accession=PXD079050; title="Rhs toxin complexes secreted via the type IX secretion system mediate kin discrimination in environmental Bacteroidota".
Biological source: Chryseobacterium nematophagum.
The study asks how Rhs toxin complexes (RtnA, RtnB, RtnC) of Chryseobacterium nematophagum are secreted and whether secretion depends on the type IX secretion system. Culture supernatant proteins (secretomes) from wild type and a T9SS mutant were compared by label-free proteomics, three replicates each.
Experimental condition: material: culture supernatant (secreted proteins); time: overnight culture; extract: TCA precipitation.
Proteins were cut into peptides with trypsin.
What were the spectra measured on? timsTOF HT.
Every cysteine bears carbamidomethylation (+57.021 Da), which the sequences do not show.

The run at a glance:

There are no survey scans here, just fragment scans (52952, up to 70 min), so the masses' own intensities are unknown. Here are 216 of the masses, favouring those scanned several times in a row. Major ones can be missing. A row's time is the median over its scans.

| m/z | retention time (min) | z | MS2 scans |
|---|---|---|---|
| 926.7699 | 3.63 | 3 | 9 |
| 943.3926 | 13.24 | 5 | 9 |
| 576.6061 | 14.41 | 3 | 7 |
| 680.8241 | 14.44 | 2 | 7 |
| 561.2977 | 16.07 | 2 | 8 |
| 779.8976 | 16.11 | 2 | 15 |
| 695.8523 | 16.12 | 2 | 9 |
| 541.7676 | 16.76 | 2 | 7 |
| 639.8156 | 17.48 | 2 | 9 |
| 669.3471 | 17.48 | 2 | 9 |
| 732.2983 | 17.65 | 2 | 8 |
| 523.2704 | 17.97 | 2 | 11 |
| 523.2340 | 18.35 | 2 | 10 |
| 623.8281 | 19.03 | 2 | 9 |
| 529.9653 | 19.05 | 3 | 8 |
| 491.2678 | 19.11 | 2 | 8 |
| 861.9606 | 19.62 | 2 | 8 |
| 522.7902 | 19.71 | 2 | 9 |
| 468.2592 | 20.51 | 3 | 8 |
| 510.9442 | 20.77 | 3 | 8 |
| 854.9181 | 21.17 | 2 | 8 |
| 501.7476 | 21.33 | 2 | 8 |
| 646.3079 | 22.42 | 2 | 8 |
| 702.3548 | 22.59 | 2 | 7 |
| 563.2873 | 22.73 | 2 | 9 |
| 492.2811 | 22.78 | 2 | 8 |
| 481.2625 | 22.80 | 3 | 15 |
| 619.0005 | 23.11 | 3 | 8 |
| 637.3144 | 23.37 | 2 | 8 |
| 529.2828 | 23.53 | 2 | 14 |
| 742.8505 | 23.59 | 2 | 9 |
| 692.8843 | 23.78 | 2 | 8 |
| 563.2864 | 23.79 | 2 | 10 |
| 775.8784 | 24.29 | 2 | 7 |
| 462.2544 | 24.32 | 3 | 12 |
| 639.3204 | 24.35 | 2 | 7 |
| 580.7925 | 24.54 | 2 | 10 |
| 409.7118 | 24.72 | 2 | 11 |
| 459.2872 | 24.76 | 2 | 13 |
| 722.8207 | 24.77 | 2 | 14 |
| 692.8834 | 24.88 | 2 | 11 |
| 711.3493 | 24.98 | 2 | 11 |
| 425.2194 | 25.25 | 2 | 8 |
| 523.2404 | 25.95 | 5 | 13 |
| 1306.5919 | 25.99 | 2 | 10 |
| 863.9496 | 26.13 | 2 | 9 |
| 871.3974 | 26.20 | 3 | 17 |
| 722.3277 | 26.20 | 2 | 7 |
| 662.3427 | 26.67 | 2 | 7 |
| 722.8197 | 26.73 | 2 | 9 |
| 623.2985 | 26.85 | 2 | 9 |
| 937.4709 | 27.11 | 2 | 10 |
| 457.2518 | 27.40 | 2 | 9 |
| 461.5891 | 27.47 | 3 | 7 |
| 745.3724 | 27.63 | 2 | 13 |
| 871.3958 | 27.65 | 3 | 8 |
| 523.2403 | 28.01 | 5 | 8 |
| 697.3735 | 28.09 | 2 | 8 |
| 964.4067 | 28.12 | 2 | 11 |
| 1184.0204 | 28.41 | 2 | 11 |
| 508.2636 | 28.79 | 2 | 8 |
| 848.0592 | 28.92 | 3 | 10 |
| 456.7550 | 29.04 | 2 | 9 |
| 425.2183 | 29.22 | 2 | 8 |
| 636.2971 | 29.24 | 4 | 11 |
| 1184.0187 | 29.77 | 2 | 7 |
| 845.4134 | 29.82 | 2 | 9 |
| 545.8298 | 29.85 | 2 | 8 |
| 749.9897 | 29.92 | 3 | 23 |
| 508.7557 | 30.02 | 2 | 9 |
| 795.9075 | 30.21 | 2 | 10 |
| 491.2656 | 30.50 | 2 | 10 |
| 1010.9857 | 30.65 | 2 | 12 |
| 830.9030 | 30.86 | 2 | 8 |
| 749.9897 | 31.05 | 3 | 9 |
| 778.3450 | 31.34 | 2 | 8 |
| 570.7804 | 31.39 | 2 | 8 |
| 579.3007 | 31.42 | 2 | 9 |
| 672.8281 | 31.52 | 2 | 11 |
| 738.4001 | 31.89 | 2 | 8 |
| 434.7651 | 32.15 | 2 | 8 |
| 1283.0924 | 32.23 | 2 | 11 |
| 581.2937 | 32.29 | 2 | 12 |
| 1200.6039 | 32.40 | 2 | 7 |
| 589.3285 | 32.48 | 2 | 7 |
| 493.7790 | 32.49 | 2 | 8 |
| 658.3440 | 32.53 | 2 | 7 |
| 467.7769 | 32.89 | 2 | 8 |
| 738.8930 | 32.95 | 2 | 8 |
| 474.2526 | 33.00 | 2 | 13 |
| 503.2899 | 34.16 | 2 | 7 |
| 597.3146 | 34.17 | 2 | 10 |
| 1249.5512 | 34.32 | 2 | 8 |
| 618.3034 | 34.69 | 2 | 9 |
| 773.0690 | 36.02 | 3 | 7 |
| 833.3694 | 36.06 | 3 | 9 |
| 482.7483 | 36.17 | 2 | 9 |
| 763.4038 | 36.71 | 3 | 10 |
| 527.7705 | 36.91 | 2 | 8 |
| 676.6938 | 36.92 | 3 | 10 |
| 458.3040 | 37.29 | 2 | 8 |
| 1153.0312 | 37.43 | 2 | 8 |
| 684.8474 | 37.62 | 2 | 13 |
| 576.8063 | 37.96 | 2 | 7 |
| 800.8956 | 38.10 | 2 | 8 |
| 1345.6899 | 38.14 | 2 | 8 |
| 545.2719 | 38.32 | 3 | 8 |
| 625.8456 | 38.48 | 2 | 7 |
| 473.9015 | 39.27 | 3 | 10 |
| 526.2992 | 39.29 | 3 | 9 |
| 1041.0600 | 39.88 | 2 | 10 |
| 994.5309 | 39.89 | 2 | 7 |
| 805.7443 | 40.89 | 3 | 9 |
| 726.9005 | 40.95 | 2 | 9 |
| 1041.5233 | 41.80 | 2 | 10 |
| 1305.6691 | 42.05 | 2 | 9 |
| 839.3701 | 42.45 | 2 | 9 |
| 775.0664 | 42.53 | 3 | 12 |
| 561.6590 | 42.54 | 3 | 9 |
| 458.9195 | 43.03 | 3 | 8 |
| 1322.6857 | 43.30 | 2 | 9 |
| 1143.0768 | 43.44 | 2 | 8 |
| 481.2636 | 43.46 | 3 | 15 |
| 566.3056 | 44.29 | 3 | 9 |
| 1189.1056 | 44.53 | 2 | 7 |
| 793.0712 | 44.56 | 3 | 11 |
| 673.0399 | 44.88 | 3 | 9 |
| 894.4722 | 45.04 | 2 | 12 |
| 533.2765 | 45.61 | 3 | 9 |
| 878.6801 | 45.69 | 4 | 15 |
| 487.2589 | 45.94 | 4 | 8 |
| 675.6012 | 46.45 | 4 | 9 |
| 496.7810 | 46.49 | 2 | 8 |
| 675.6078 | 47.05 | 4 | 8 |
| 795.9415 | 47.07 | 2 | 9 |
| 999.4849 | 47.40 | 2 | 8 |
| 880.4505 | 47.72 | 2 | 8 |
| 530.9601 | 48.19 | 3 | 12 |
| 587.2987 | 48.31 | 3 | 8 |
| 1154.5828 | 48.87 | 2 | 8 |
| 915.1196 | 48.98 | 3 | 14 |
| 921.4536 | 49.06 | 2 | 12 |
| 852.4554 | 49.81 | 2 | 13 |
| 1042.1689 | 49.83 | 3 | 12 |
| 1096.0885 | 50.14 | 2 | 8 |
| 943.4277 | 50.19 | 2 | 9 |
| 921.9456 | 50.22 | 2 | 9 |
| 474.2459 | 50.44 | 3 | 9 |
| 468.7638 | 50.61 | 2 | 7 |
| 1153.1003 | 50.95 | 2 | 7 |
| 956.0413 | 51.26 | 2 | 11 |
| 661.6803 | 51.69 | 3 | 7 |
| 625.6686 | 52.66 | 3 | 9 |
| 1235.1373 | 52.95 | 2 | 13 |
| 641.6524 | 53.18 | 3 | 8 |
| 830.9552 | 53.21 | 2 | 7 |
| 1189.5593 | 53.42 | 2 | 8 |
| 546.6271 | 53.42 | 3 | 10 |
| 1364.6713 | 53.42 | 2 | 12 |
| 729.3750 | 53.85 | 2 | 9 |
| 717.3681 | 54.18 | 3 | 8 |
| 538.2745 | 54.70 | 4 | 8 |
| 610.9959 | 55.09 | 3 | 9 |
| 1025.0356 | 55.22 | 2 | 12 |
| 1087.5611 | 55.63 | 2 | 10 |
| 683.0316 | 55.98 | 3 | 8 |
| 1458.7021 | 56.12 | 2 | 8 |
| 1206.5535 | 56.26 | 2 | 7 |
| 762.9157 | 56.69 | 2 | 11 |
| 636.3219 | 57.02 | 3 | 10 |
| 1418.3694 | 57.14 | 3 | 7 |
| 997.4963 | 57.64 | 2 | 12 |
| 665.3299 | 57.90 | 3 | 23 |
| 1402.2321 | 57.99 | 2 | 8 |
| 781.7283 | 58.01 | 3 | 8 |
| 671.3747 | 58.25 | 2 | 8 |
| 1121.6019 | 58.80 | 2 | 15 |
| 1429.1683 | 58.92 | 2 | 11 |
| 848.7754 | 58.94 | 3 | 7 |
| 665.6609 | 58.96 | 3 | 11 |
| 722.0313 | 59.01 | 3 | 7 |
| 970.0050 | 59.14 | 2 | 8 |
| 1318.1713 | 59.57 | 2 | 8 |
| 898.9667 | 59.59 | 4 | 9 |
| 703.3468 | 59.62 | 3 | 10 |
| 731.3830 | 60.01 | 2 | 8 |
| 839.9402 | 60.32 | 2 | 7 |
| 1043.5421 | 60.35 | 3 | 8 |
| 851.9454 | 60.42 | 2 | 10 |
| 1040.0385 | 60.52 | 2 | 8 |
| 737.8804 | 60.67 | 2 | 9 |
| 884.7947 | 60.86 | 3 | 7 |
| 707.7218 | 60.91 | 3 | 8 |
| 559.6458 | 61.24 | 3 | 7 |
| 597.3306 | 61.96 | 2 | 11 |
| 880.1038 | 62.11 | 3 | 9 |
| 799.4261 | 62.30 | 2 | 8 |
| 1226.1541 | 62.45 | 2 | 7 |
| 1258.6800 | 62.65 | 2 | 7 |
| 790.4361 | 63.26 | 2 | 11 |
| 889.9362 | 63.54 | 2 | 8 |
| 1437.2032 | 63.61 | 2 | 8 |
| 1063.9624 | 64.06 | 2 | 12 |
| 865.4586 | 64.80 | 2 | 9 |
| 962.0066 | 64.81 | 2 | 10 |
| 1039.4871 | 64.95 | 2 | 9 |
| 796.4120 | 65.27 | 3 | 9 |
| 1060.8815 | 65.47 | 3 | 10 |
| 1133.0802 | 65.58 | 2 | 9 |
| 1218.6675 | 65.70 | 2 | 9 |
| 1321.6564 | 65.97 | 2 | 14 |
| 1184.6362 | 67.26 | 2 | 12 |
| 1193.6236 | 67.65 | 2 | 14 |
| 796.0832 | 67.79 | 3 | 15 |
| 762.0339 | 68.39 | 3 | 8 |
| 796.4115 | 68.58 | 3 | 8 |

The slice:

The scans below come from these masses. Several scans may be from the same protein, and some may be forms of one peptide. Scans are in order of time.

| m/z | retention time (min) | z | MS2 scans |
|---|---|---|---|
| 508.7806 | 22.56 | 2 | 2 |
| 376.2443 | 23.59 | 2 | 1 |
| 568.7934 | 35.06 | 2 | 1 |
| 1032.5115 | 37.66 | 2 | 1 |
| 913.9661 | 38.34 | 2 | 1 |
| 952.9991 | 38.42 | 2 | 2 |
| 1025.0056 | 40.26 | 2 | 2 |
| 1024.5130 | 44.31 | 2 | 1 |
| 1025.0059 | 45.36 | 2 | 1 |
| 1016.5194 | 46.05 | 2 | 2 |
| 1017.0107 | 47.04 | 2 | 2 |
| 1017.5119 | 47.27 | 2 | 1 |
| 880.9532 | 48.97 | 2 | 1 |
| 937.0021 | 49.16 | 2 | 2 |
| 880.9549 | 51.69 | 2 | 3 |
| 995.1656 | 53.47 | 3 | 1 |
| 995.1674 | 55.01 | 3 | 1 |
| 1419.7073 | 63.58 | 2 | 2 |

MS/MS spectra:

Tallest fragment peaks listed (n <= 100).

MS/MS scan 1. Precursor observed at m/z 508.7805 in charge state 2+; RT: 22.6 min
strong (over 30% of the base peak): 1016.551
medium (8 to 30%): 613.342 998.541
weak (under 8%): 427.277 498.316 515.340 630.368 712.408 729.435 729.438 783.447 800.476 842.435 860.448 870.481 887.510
Assigned peaks:
427.28	y(3)-NH3
498.32	y(4)-NH3
515.34	y(4)
613.34	y(5)-NH3
630.37	y(5)
712.41	y(6)-NH3
729.44	y(6)
783.45	y(7)-NH3
800.48	y(7)
842.44	b(8)
870.48	y(8)-NH3
887.51	y(8)
1016.55	parent
Top candidate: ESAVDAIRR
Match probability: 99%
Other contenders: nothing close
Source protein: Adenosylhomocysteinase (ahcY, A0A3M7TG64)

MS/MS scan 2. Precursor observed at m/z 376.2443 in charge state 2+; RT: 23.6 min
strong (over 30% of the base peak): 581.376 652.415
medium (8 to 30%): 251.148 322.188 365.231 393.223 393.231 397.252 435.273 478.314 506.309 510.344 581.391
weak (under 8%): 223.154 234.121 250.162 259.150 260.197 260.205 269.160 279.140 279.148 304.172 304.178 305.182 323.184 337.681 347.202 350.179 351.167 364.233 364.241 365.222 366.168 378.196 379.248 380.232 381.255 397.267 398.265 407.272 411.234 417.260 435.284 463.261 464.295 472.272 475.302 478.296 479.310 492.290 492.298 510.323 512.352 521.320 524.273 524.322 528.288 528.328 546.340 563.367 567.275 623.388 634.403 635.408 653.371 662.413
Assigned peaks:
223.15	LH-CO internal
251.15	LH internal
260.20	y(2)
322.19	ALH internal
364.23	LHL internal
379.25	y(3)-H2O
380.23	y(3)-NH3
393.22	AALH internal
397.25	y(3)
435.27	ALHL internal
464.30	a(5)
492.29	b(5)
510.34	y(4)
581.38	y(5)
652.42	y(6)
Top candidate: VAALHLK
Match probability: 99%
Other contenders: nothing close
Source protein: Adenosylhomocysteinase (ahcY, A0A3M7TG64)

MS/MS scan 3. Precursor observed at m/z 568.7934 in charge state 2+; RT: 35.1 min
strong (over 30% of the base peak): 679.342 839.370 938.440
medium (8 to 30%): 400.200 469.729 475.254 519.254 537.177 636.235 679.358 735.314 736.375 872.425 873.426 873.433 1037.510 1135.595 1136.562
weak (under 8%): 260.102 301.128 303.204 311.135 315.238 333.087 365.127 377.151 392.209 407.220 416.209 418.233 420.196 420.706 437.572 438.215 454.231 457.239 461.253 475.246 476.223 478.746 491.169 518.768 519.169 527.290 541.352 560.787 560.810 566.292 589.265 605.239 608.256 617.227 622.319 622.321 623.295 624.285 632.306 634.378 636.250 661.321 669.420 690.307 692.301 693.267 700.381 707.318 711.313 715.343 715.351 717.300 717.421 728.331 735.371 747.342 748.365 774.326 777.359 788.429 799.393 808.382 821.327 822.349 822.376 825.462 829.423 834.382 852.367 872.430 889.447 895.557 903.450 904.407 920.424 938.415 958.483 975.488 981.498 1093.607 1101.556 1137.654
Assigned peaks:
303.20	y(3)
365.13	CGF internal
418.23	y(4)
420.20	y(8)++
457.24	y(5)-H2O
469.73	y(9)++
475.25	y(5)
519.25	y(10)++
622.32	y(6)
661.32	y(7)-H2O
679.34	y(7)
822.35	y(8)-NH3
834.38	b(8)
839.37	y(8)
920.42	y(9)-H2O
938.44	y(9)
1037.51	y(10)
Top candidate: VVVCGFGDVGK
Match probability: 99%
Other contenders: nothing close
Source protein: Adenosylhomocysteinase (ahcY, A0A3M7TG64)

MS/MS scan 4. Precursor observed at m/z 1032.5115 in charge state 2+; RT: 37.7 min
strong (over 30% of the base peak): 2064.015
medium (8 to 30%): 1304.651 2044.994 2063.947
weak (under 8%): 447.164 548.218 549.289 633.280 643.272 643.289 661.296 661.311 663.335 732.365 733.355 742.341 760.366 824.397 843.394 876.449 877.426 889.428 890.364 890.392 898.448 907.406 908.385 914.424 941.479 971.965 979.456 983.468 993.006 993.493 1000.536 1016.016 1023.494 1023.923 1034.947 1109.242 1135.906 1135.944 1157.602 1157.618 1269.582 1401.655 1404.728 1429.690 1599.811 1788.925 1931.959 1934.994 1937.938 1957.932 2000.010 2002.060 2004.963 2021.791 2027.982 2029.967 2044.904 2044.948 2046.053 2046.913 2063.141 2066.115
Assigned peaks:
447.16	b(4)
548.22	b(5)
549.29	y(5)
643.29	b(6)-H2O
661.30	b(6)
663.34	y(6)
742.34	b(7)-H2O
760.37	b(7)
876.45	y(8)
890.36	b(8)-NH3
907.41	b(8)
1023.49	parent-H2O++
1157.62	y(11)
1304.65	y(12)
1599.81	y(15)-H2O
1788.93	y(17)
2064.02	parent
Top candidate: M(ox)QNGTLVM(ox)PAINVNDSVTK
Match probability: 99%
Other contenders: nothing close
Source protein: Adenosylhomocysteinase (ahcY, A0A3M7TG64)

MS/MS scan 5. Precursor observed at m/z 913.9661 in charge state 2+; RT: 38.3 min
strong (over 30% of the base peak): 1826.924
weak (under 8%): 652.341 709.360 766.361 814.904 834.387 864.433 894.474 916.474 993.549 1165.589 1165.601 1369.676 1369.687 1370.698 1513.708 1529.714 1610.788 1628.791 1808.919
Compared with scan 3, this peptide measures about 690.35 Da heavier. Shared peaks include that scan's b(8). Shifted by that mass: that scan's y(3) to 993.55 (y(10) here), y(5) to 1165.60 (y(12) here), y(7) to 1369.69 (y(14) here), y(8) to 1529.71 (y(15) here), y(9) to 1628.79 (y(16) here).
Assigned peaks:
652.34	y(6)
709.36	y(7)
814.90	y(16)++
834.39	b(8)
864.43	y(17)++
894.47	y(9)
993.55	y(10)
1165.60	y(12)
1369.69	y(14)
1370.70	y(14) M+1
1529.71	y(15)
1610.79	y(16)-H2O
1628.79	y(16)
1826.92	parent
Top candidate: VVVCGFGDVGKGTAASFR
Match probability: 99%
Other contenders: nothing close
Source protein: Adenosylhomocysteinase (ahcY, A0A3M7TG64)

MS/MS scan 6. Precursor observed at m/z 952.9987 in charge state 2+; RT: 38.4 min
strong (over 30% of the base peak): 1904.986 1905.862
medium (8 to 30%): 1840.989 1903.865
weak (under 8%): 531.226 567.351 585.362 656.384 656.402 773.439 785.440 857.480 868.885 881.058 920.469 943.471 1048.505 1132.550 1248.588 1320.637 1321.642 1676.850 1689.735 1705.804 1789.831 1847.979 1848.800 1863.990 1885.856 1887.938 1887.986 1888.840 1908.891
Assigned peaks:
567.35	b(5)-H2O
585.36	b(5)
656.40	b(6)
773.44	y(7)
785.44	b(7)
920.47	y(8)
1132.55	b(10)
1320.64	y(12)
1904.99	parent
Top candidate: KEITLAEAEM(ox)PGLM(ox)AIR
Match probability: 90%
Other contenders: nothing close
Source protein: Adenosylhomocysteinase (ahcY, A0A3M7TG64)

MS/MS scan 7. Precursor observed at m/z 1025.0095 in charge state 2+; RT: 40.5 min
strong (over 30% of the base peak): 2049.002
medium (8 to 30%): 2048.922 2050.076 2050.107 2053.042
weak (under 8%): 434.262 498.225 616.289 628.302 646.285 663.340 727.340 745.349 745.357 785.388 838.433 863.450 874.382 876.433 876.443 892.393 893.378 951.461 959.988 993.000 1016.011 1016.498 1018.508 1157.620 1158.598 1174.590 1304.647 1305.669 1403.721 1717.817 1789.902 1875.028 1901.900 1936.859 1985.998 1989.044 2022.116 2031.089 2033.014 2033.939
Relative to scan 4, this peptide measures about 15.00 Da lighter. Recurring here: scan 4's y(8), y(11) and y(12). Shifted by that mass: scan 4's b(6) to 646.29, b(7) to 745.36, b(8) to 892.39.
Assigned peaks:
434.26	y(4)
646.29	b(6)
727.34	b(7)-H2O
745.36	b(7)
874.38	b(8)-H2O
876.44	y(8)
892.39	b(8)
993.00	parent-CH4SO++
1016.50	parent-NH3++
1157.62	y(11)
1304.65	y(12)
1403.72	y(13)
1789.90	y(17)
2049.00	parent
Top candidate: MQN(deam)GTLVM(ox)PAINVNDSVTK
Match probability: 70%
Other contenders: nothing close
Source protein: Adenosylhomocysteinase (ahcY, A0A3M7TG64), if the peptide is right

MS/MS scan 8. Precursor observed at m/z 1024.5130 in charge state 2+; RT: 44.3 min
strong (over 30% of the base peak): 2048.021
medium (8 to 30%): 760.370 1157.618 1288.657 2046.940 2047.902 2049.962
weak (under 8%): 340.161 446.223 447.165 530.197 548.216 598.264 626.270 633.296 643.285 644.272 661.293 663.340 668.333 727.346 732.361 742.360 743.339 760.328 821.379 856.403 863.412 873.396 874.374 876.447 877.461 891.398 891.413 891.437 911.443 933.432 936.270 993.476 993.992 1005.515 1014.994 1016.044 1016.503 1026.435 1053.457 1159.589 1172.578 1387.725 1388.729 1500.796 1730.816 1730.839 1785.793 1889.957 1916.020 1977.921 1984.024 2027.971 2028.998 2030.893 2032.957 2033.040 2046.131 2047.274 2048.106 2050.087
Compared with scan 4, the neutral mass is about 16.00 Da lighter. The peaks in common include scan 4's b(4), b(5), b(6), b(7), y(6), y(8) and y(11). Moved by the same mass: scan 4's b(8) to 891.41, y(12) to 1288.66.
Assigned peaks:
447.17	b(4)
530.20	b(5)-H2O
548.22	b(5)
643.29	b(6)-H2O
644.27	b(6)-NH3
661.29	b(6)
663.34	y(6)
742.36	b(7)-H2O
743.34	b(7)-NH3
760.37	b(7)
863.41	a(8)
873.40	b(8)-H2O
874.37	b(8)-NH3
876.45	y(8)
891.41	b(8)
1157.62	y(11)
1172.58	b(11)
1288.66	y(12)
1387.73	y(13)
1388.73	y(13) M+1
1500.80	y(14)
2048.02	parent
Top candidate: M(ox)QNGTLVMPAINVNDSVTK
Match probability: 90%
Other contenders: nothing close
Source protein: Adenosylhomocysteinase (ahcY, A0A3M7TG64)

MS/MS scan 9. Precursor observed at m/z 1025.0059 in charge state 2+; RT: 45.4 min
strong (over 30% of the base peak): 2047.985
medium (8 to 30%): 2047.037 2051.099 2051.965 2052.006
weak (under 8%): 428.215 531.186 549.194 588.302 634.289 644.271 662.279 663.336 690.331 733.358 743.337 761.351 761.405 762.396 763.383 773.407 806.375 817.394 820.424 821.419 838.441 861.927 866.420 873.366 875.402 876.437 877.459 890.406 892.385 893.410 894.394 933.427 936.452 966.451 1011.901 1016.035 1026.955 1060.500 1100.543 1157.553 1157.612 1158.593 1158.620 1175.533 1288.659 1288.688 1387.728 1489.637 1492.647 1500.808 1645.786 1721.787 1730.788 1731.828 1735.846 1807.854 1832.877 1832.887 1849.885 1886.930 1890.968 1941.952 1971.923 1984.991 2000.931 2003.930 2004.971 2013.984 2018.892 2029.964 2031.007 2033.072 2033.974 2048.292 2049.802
Compared with scan 8, this peptide measures about 0.99 Da heavier. The peaks in common include scan 8's y(6), y(8), y(11), y(12), y(13) and y(14). Shifted by that mass: scan 8's b(5) to 549.19, b(6) to 662.28, b(7) to 761.35, b(8) to 892.39.
Assigned peaks:
531.19	b(5)-H2O
549.19	b(5)
634.29	a(6)
644.27	b(6)-H2O
662.28	b(6)
663.34	y(6)
733.36	a(7)
743.34	b(7)-H2O
761.35	b(7)
762.40	y(7)
821.42	y(16)-NH3++
876.44	y(8)
892.39	b(8)
1060.50	b(10)
1157.61	y(11)
1158.62	y(11) M+1
1288.66	y(12)
1387.73	y(13)
1500.81	y(14)
Top candidate: M(ox)QN(deam)GTLVMPAINVNDSVTK
Match probability: 70%
Other contenders: M(ox)Q(deam)NGTLVMPAINVNDSVTK 20%
Source protein: Adenosylhomocysteinase (ahcY, A0A3M7TG64)

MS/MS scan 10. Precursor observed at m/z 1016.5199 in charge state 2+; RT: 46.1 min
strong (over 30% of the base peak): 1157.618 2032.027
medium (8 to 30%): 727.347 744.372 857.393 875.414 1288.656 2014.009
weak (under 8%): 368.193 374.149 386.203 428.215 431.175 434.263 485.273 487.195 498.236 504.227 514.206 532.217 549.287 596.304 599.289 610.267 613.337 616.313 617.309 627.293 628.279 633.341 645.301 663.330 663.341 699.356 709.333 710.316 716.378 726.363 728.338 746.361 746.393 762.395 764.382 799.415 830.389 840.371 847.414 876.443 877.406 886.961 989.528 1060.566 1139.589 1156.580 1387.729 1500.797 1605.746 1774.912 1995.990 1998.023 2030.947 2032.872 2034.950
Against scan 8, this peptide measures about 15.99 Da lighter. Shared peaks include scan 8's y(6), y(8), y(11), y(12), y(13) and y(14). Moved by the same mass: that scan's b(4) to 431.18, b(5) to 532.22, b(6) to 645.30, b(7) to 744.37, b(8) to 875.41.
Assigned peaks:
374.15	b(3)
386.20	NGTL internal
431.18	b(4)
434.26	y(4)
504.23	a(5)
514.21	b(5)-H2O
532.22	b(5)
549.29	y(5)
617.31	a(6)
627.29	b(6)-H2O
628.28	b(6)-NH3
645.30	b(6)
663.33	y(6)
716.38	a(7)
726.36	b(7)-H2O
727.35	b(7)-NH3
744.37	b(7)
762.40	y(7)
847.41	a(8)
857.39	b(8)-H2O
875.41	b(8)
876.44	y(8)
886.96	y(17)++
989.53	y(9)
1060.57	y(10)
1139.59	y(11)-H2O
1156.58	b(11)
1157.62	y(11)
1288.66	y(12)
1387.73	y(13)
1500.80	y(14)
2032.03	parent
Top candidate: MQNGTLVMPAINVNDSVTK
Match probability: 99%
Other contenders: nothing close
Source protein: Adenosylhomocysteinase (ahcY, A0A3M7TG64)

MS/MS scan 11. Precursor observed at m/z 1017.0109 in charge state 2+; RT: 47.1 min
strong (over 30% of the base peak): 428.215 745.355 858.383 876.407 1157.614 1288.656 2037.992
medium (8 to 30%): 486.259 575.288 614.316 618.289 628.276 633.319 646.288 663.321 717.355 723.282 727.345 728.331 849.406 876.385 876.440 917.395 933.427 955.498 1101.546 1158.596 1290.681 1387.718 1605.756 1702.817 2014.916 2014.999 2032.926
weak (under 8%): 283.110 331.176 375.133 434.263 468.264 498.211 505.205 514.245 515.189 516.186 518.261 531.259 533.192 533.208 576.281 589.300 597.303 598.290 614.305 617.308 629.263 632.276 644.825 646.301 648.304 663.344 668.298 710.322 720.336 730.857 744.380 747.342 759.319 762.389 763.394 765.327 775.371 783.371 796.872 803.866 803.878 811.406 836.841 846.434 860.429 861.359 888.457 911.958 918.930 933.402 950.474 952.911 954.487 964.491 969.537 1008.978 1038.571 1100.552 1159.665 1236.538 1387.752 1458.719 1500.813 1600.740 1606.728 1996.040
Against scan 10, the neutral mass is about 0.98 Da heavier. Recurring here: that scan's y(4), y(6), y(7), y(8), y(11), y(12), y(13) and y(14). Shifted by that mass: scan 10's b(3) to 375.13, b(5) to 533.21, b(6) to 646.29, b(7) to 745.36, b(8) to 876.39.
Assigned peaks:
375.13	b(3)
434.26	y(4)
486.26	y(9)-H2O++
505.21	a(5)
515.19	b(5)-H2O
516.19	b(5)-NH3
533.21	b(5)
618.29	a(6)
628.28	b(6)-H2O
629.26	b(6)-NH3
644.83	y(12)++
646.29	b(6)
646.30	y(6)-NH3
663.32	y(6)
717.36	a(7)
727.35	b(7)-H2O
728.33	b(7)-NH3
744.38	y(7)-H2O
745.36	b(7)
762.39	y(7)
858.38	b(8)-H2O
876.39	b(8)
876.44	y(8)
1157.61	y(11)
1288.66	y(12)
1387.72	y(13)
1500.81	y(14)
Top candidate: MQN(deam)GTLVMPAINVNDSVTK
Match probability: 65%
Other contenders: MQ(deam)NGTLVMPAINVNDSVTK 30%
Source protein: Adenosylhomocysteinase (ahcY, A0A3M7TG64)

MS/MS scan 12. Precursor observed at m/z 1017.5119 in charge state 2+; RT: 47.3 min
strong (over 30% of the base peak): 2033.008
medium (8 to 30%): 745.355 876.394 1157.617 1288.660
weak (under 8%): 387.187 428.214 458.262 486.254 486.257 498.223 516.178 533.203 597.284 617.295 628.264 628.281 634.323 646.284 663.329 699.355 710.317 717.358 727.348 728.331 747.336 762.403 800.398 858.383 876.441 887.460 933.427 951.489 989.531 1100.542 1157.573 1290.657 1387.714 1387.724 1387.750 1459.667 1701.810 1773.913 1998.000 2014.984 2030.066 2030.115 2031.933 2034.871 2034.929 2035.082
Assigned peaks:
387.19	N(deam)GTL internal
486.26	y(9)-H2O++
516.18	b(5)-NH3
533.20	b(5)
628.28	b(6)-H2O
646.28	b(6)
663.33	y(6)
717.36	a(7)
727.35	b(7)-H2O
728.33	b(7)-NH3
745.36	b(7)
762.40	y(7)
858.38	b(8)-H2O
876.39	b(8)
876.44	y(8)
887.46	y(17)++
951.49	y(18)++
989.53	y(9)
1157.57	b(11)
1157.62	y(11)
1288.66	y(12)
1387.72	y(13)
1773.91	y(17)
2033.01	parent
Top candidate: MQN(deam)GTLVMPAINVNDSVTK picked at isotope +1
Match probability: 80%
Other contenders: nothing close
Source protein: Adenosylhomocysteinase (ahcY, A0A3M7TG64), if the peptide is right

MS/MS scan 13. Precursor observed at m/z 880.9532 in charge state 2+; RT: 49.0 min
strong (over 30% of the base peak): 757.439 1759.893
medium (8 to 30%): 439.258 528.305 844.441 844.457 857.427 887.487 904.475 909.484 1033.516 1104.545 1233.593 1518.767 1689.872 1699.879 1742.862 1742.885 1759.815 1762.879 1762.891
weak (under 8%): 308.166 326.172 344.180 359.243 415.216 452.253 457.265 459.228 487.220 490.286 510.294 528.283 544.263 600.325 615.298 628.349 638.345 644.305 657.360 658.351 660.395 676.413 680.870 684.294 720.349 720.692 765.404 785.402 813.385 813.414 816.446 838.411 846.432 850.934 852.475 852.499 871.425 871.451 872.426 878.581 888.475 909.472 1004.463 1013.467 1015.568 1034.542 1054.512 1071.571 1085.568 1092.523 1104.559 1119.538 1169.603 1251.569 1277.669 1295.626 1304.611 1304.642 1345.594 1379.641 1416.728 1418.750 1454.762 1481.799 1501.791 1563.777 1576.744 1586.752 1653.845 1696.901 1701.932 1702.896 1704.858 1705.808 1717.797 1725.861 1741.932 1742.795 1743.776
Assigned peaks:
326.17	b(3)-H2O
344.18	b(3)
359.24	y(3)
415.22	TLAE internal
439.26	b(4)-H2O
457.27	b(4)
490.29	y(4)
510.29	b(5)-H2O
528.31	b(5)
544.26	y(10)-NH3++
644.31	y(12)-NH3++
660.40	y(6)
757.44	y(7)
857.43	b(8)
872.43	parent-NH3++
904.48	y(8)
1004.46	b(9)
1033.52	y(9)
1104.56	y(10)
1169.60	y(11)-CH4SO
1233.59	y(11)
1304.64	y(12)
1454.76	y(14)-CH4SO
1518.77	y(14)
1586.75	b(15)
Top candidate: EITLAEAEM(ox)PGLMAIR
Match probability: 99%
Other contenders: nothing close
Source protein: Adenosylhomocysteinase (ahcY, A0A3M7TG64)

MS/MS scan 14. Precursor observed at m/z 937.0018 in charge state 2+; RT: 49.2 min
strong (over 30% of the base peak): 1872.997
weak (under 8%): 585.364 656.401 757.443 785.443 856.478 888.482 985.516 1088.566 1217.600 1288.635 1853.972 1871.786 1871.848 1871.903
Relative to scan 6, the neutral mass is about 31.99 Da lighter. Recurring here: that scan's b(5), b(6) and b(7). Moved by the same mass: that scan's y(8) to 888.48, y(12) to 1288.64.
Assigned peaks:
585.36	b(5)
656.40	b(6)
757.44	y(7)
785.44	b(7)
856.48	b(8)
888.48	y(8)
985.52	b(9)
1088.57	y(10)
1217.60	y(11)
1288.64	y(12)
1873.00	parent
Top candidate: KEITLAEAEMPGLMAIR
Match probability: 90%
Other contenders: nothing close
Source protein: Adenosylhomocysteinase (ahcY, A0A3M7TG64)

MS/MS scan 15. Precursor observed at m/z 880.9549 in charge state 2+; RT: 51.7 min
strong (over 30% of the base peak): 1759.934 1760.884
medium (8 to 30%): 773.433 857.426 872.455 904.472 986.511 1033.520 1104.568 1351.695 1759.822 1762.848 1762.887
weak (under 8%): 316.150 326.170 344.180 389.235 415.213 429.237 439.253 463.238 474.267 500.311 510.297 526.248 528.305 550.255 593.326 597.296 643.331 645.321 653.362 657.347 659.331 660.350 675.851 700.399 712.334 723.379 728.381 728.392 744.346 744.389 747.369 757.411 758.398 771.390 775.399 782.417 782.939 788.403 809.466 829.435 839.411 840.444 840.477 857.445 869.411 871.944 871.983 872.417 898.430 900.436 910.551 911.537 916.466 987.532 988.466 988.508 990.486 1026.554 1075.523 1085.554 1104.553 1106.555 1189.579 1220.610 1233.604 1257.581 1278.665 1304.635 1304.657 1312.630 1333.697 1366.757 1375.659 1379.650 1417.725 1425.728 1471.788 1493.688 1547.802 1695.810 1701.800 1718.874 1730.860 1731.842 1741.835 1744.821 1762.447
Same precursor as scan 13, but 3 min later. A modification may sit on another residue here, which would move the fragments between the two sites. Recurring here: scan 13's b(3), b(5), b(8), y(8), y(9), y(10), y(11) and y(12).
Assigned peaks:
326.17	b(3)-H2O
344.18	b(3)
439.25	b(4)-H2O
500.31	a(5)
510.30	b(5)-H2O
528.31	b(5)
657.35	b(6)
728.38	b(7)
773.43	y(7)
829.44	a(8)
839.41	b(8)-H2O
840.48	y(8)-CH4SO
857.43	b(8)
871.94	parent-H2O++
904.47	y(8)
988.47	b(9)
1033.52	y(9)
1104.55	y(10)
1233.60	y(11)
1304.64	y(12)
1417.73	y(13)
1760.88	parent
Top candidate: EITLAEAEMPGLM(ox)AIR
Match probability: 90%
Other contenders: nothing close
Source protein: Adenosylhomocysteinase (ahcY, A0A3M7TG64)
Apparently also in the isolation window: IGTLWMAAQQWQQAK/2 at m/z 880.45, with y(4) 474.27, y(5) 660.35, y(6) 788.40, y(7) 916.47, y(10) 1189.58, y(11) 1375.66

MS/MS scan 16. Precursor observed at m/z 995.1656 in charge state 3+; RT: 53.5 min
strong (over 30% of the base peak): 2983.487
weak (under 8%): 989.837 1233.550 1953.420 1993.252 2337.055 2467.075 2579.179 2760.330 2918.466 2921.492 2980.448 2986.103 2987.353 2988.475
Assigned peaks:
2983.49	parent
Top candidate: KPLNM(ox)ILDDGGDLTNMVFDKYPELTK
Match probability: 30%
Other contenders: KPLNMILDDGGDLTNM(ox)VFDKYPELTK 30%
Source protein: Adenosylhomocysteinase (ahcY, A0A3M7TG64), if the peptide is right

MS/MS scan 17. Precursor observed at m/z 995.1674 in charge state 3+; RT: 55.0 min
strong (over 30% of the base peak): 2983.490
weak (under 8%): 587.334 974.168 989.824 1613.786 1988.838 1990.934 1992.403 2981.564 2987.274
Assigned peaks:
587.33	y(5)
1613.79	b(15)
1990.93	b(18)
2983.49	parent
Top candidate: KPLNM(ox)ILDDGGDLTNMVFDKYPELTK
Match probability: 50%
Other contenders: KPLNMILDDGGDLTNM(ox)VFDKYPELTK 5%
Source protein: Adenosylhomocysteinase (ahcY, A0A3M7TG64), if the peptide is right

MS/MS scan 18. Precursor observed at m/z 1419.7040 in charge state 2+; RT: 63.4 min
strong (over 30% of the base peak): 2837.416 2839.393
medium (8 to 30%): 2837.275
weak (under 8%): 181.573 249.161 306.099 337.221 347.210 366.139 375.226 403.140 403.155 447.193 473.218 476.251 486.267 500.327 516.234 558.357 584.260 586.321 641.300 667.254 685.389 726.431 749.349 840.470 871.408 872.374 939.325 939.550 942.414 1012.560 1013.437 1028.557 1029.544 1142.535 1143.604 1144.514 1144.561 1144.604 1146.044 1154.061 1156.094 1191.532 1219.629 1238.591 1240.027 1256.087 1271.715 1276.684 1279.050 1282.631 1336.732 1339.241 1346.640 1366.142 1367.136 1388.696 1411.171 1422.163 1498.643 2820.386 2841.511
Assigned peaks:
375.23	y(3)
586.32	b(7)
685.39	b(8)
942.41	y(8)
1028.56	b(11)
1143.60	b(12)
1346.64	y(25)-H2O++
1411.17	parent-NH3++
Top candidate: GAGSIVTVTEIDPICALQAAM(ox)EGYEVK
Match probability: 60%
Other contenders: nothing close
Source protein: Adenosylhomocysteinase (ahcY, A0A3M7TG64), if the peptide is right

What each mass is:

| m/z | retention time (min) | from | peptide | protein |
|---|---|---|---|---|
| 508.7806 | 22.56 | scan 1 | ESAVDAIRR | ahcY |
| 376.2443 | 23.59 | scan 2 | VAALHLK | ahcY |
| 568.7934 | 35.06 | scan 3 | VVVCGFGDVGK | ahcY |
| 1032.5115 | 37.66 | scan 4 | M(ox)QNGTLVM(ox)PAINVNDSVTK | ahcY |
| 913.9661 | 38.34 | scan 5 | VVVCGFGDVGKGTAASFR | ahcY |
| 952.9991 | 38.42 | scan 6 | KEITLAEAEM(ox)PGLM(ox)AIR | ahcY |
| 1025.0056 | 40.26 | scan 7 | MQN(deam)GTLVM(ox)PAINVNDSVTK (uncertain) | ahcY, if the peptide is right |
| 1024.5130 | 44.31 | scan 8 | M(ox)QNGTLVMPAINVNDSVTK | ahcY |
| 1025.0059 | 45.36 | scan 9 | M(ox)QN(deam)GTLVMPAINVNDSVTK (site uncertain) | ahcY |
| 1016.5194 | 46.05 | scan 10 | MQNGTLVMPAINVNDSVTK | ahcY |
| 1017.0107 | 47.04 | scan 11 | MQN(deam)GTLVMPAINVNDSVTK (site uncertain) | ahcY |
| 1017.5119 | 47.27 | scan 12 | MQN(deam)GTLVMPAINVNDSVTK picked at isotope +1 (uncertain) | ahcY, if the peptide is right |
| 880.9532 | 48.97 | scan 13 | EITLAEAEM(ox)PGLMAIR | ahcY |
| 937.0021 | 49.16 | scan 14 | KEITLAEAEMPGLMAIR | ahcY |
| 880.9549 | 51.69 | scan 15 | EITLAEAEMPGLM(ox)AIR | ahcY |
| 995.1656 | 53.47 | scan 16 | KPLNM(ox)ILDDGGDLTNMVFDKYPELTK (only a guess) | ahcY, if the peptide is right |
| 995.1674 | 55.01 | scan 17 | KPLNM(ox)ILDDGGDLTNMVFDKYPELTK (uncertain) | ahcY, if the peptide is right |
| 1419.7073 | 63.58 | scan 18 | GAGSIVTVTEIDPICALQAAM(ox)EGYEVK (uncertain) | ahcY, if the peptide is right |

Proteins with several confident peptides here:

- Scans 1, 2, 3, 4, 5, 6, 8, 9, 10, 11, 13, 14 and 15: 7 peptides of Adenosylhomocysteinase (ahcY, A0A3M7TG64). These scans cover residues 23-39, 173-191, 202-210, 221-238 and 399-405 of its 437 residues. Scans 7, 12, 16, 17 and 18 may belong here too.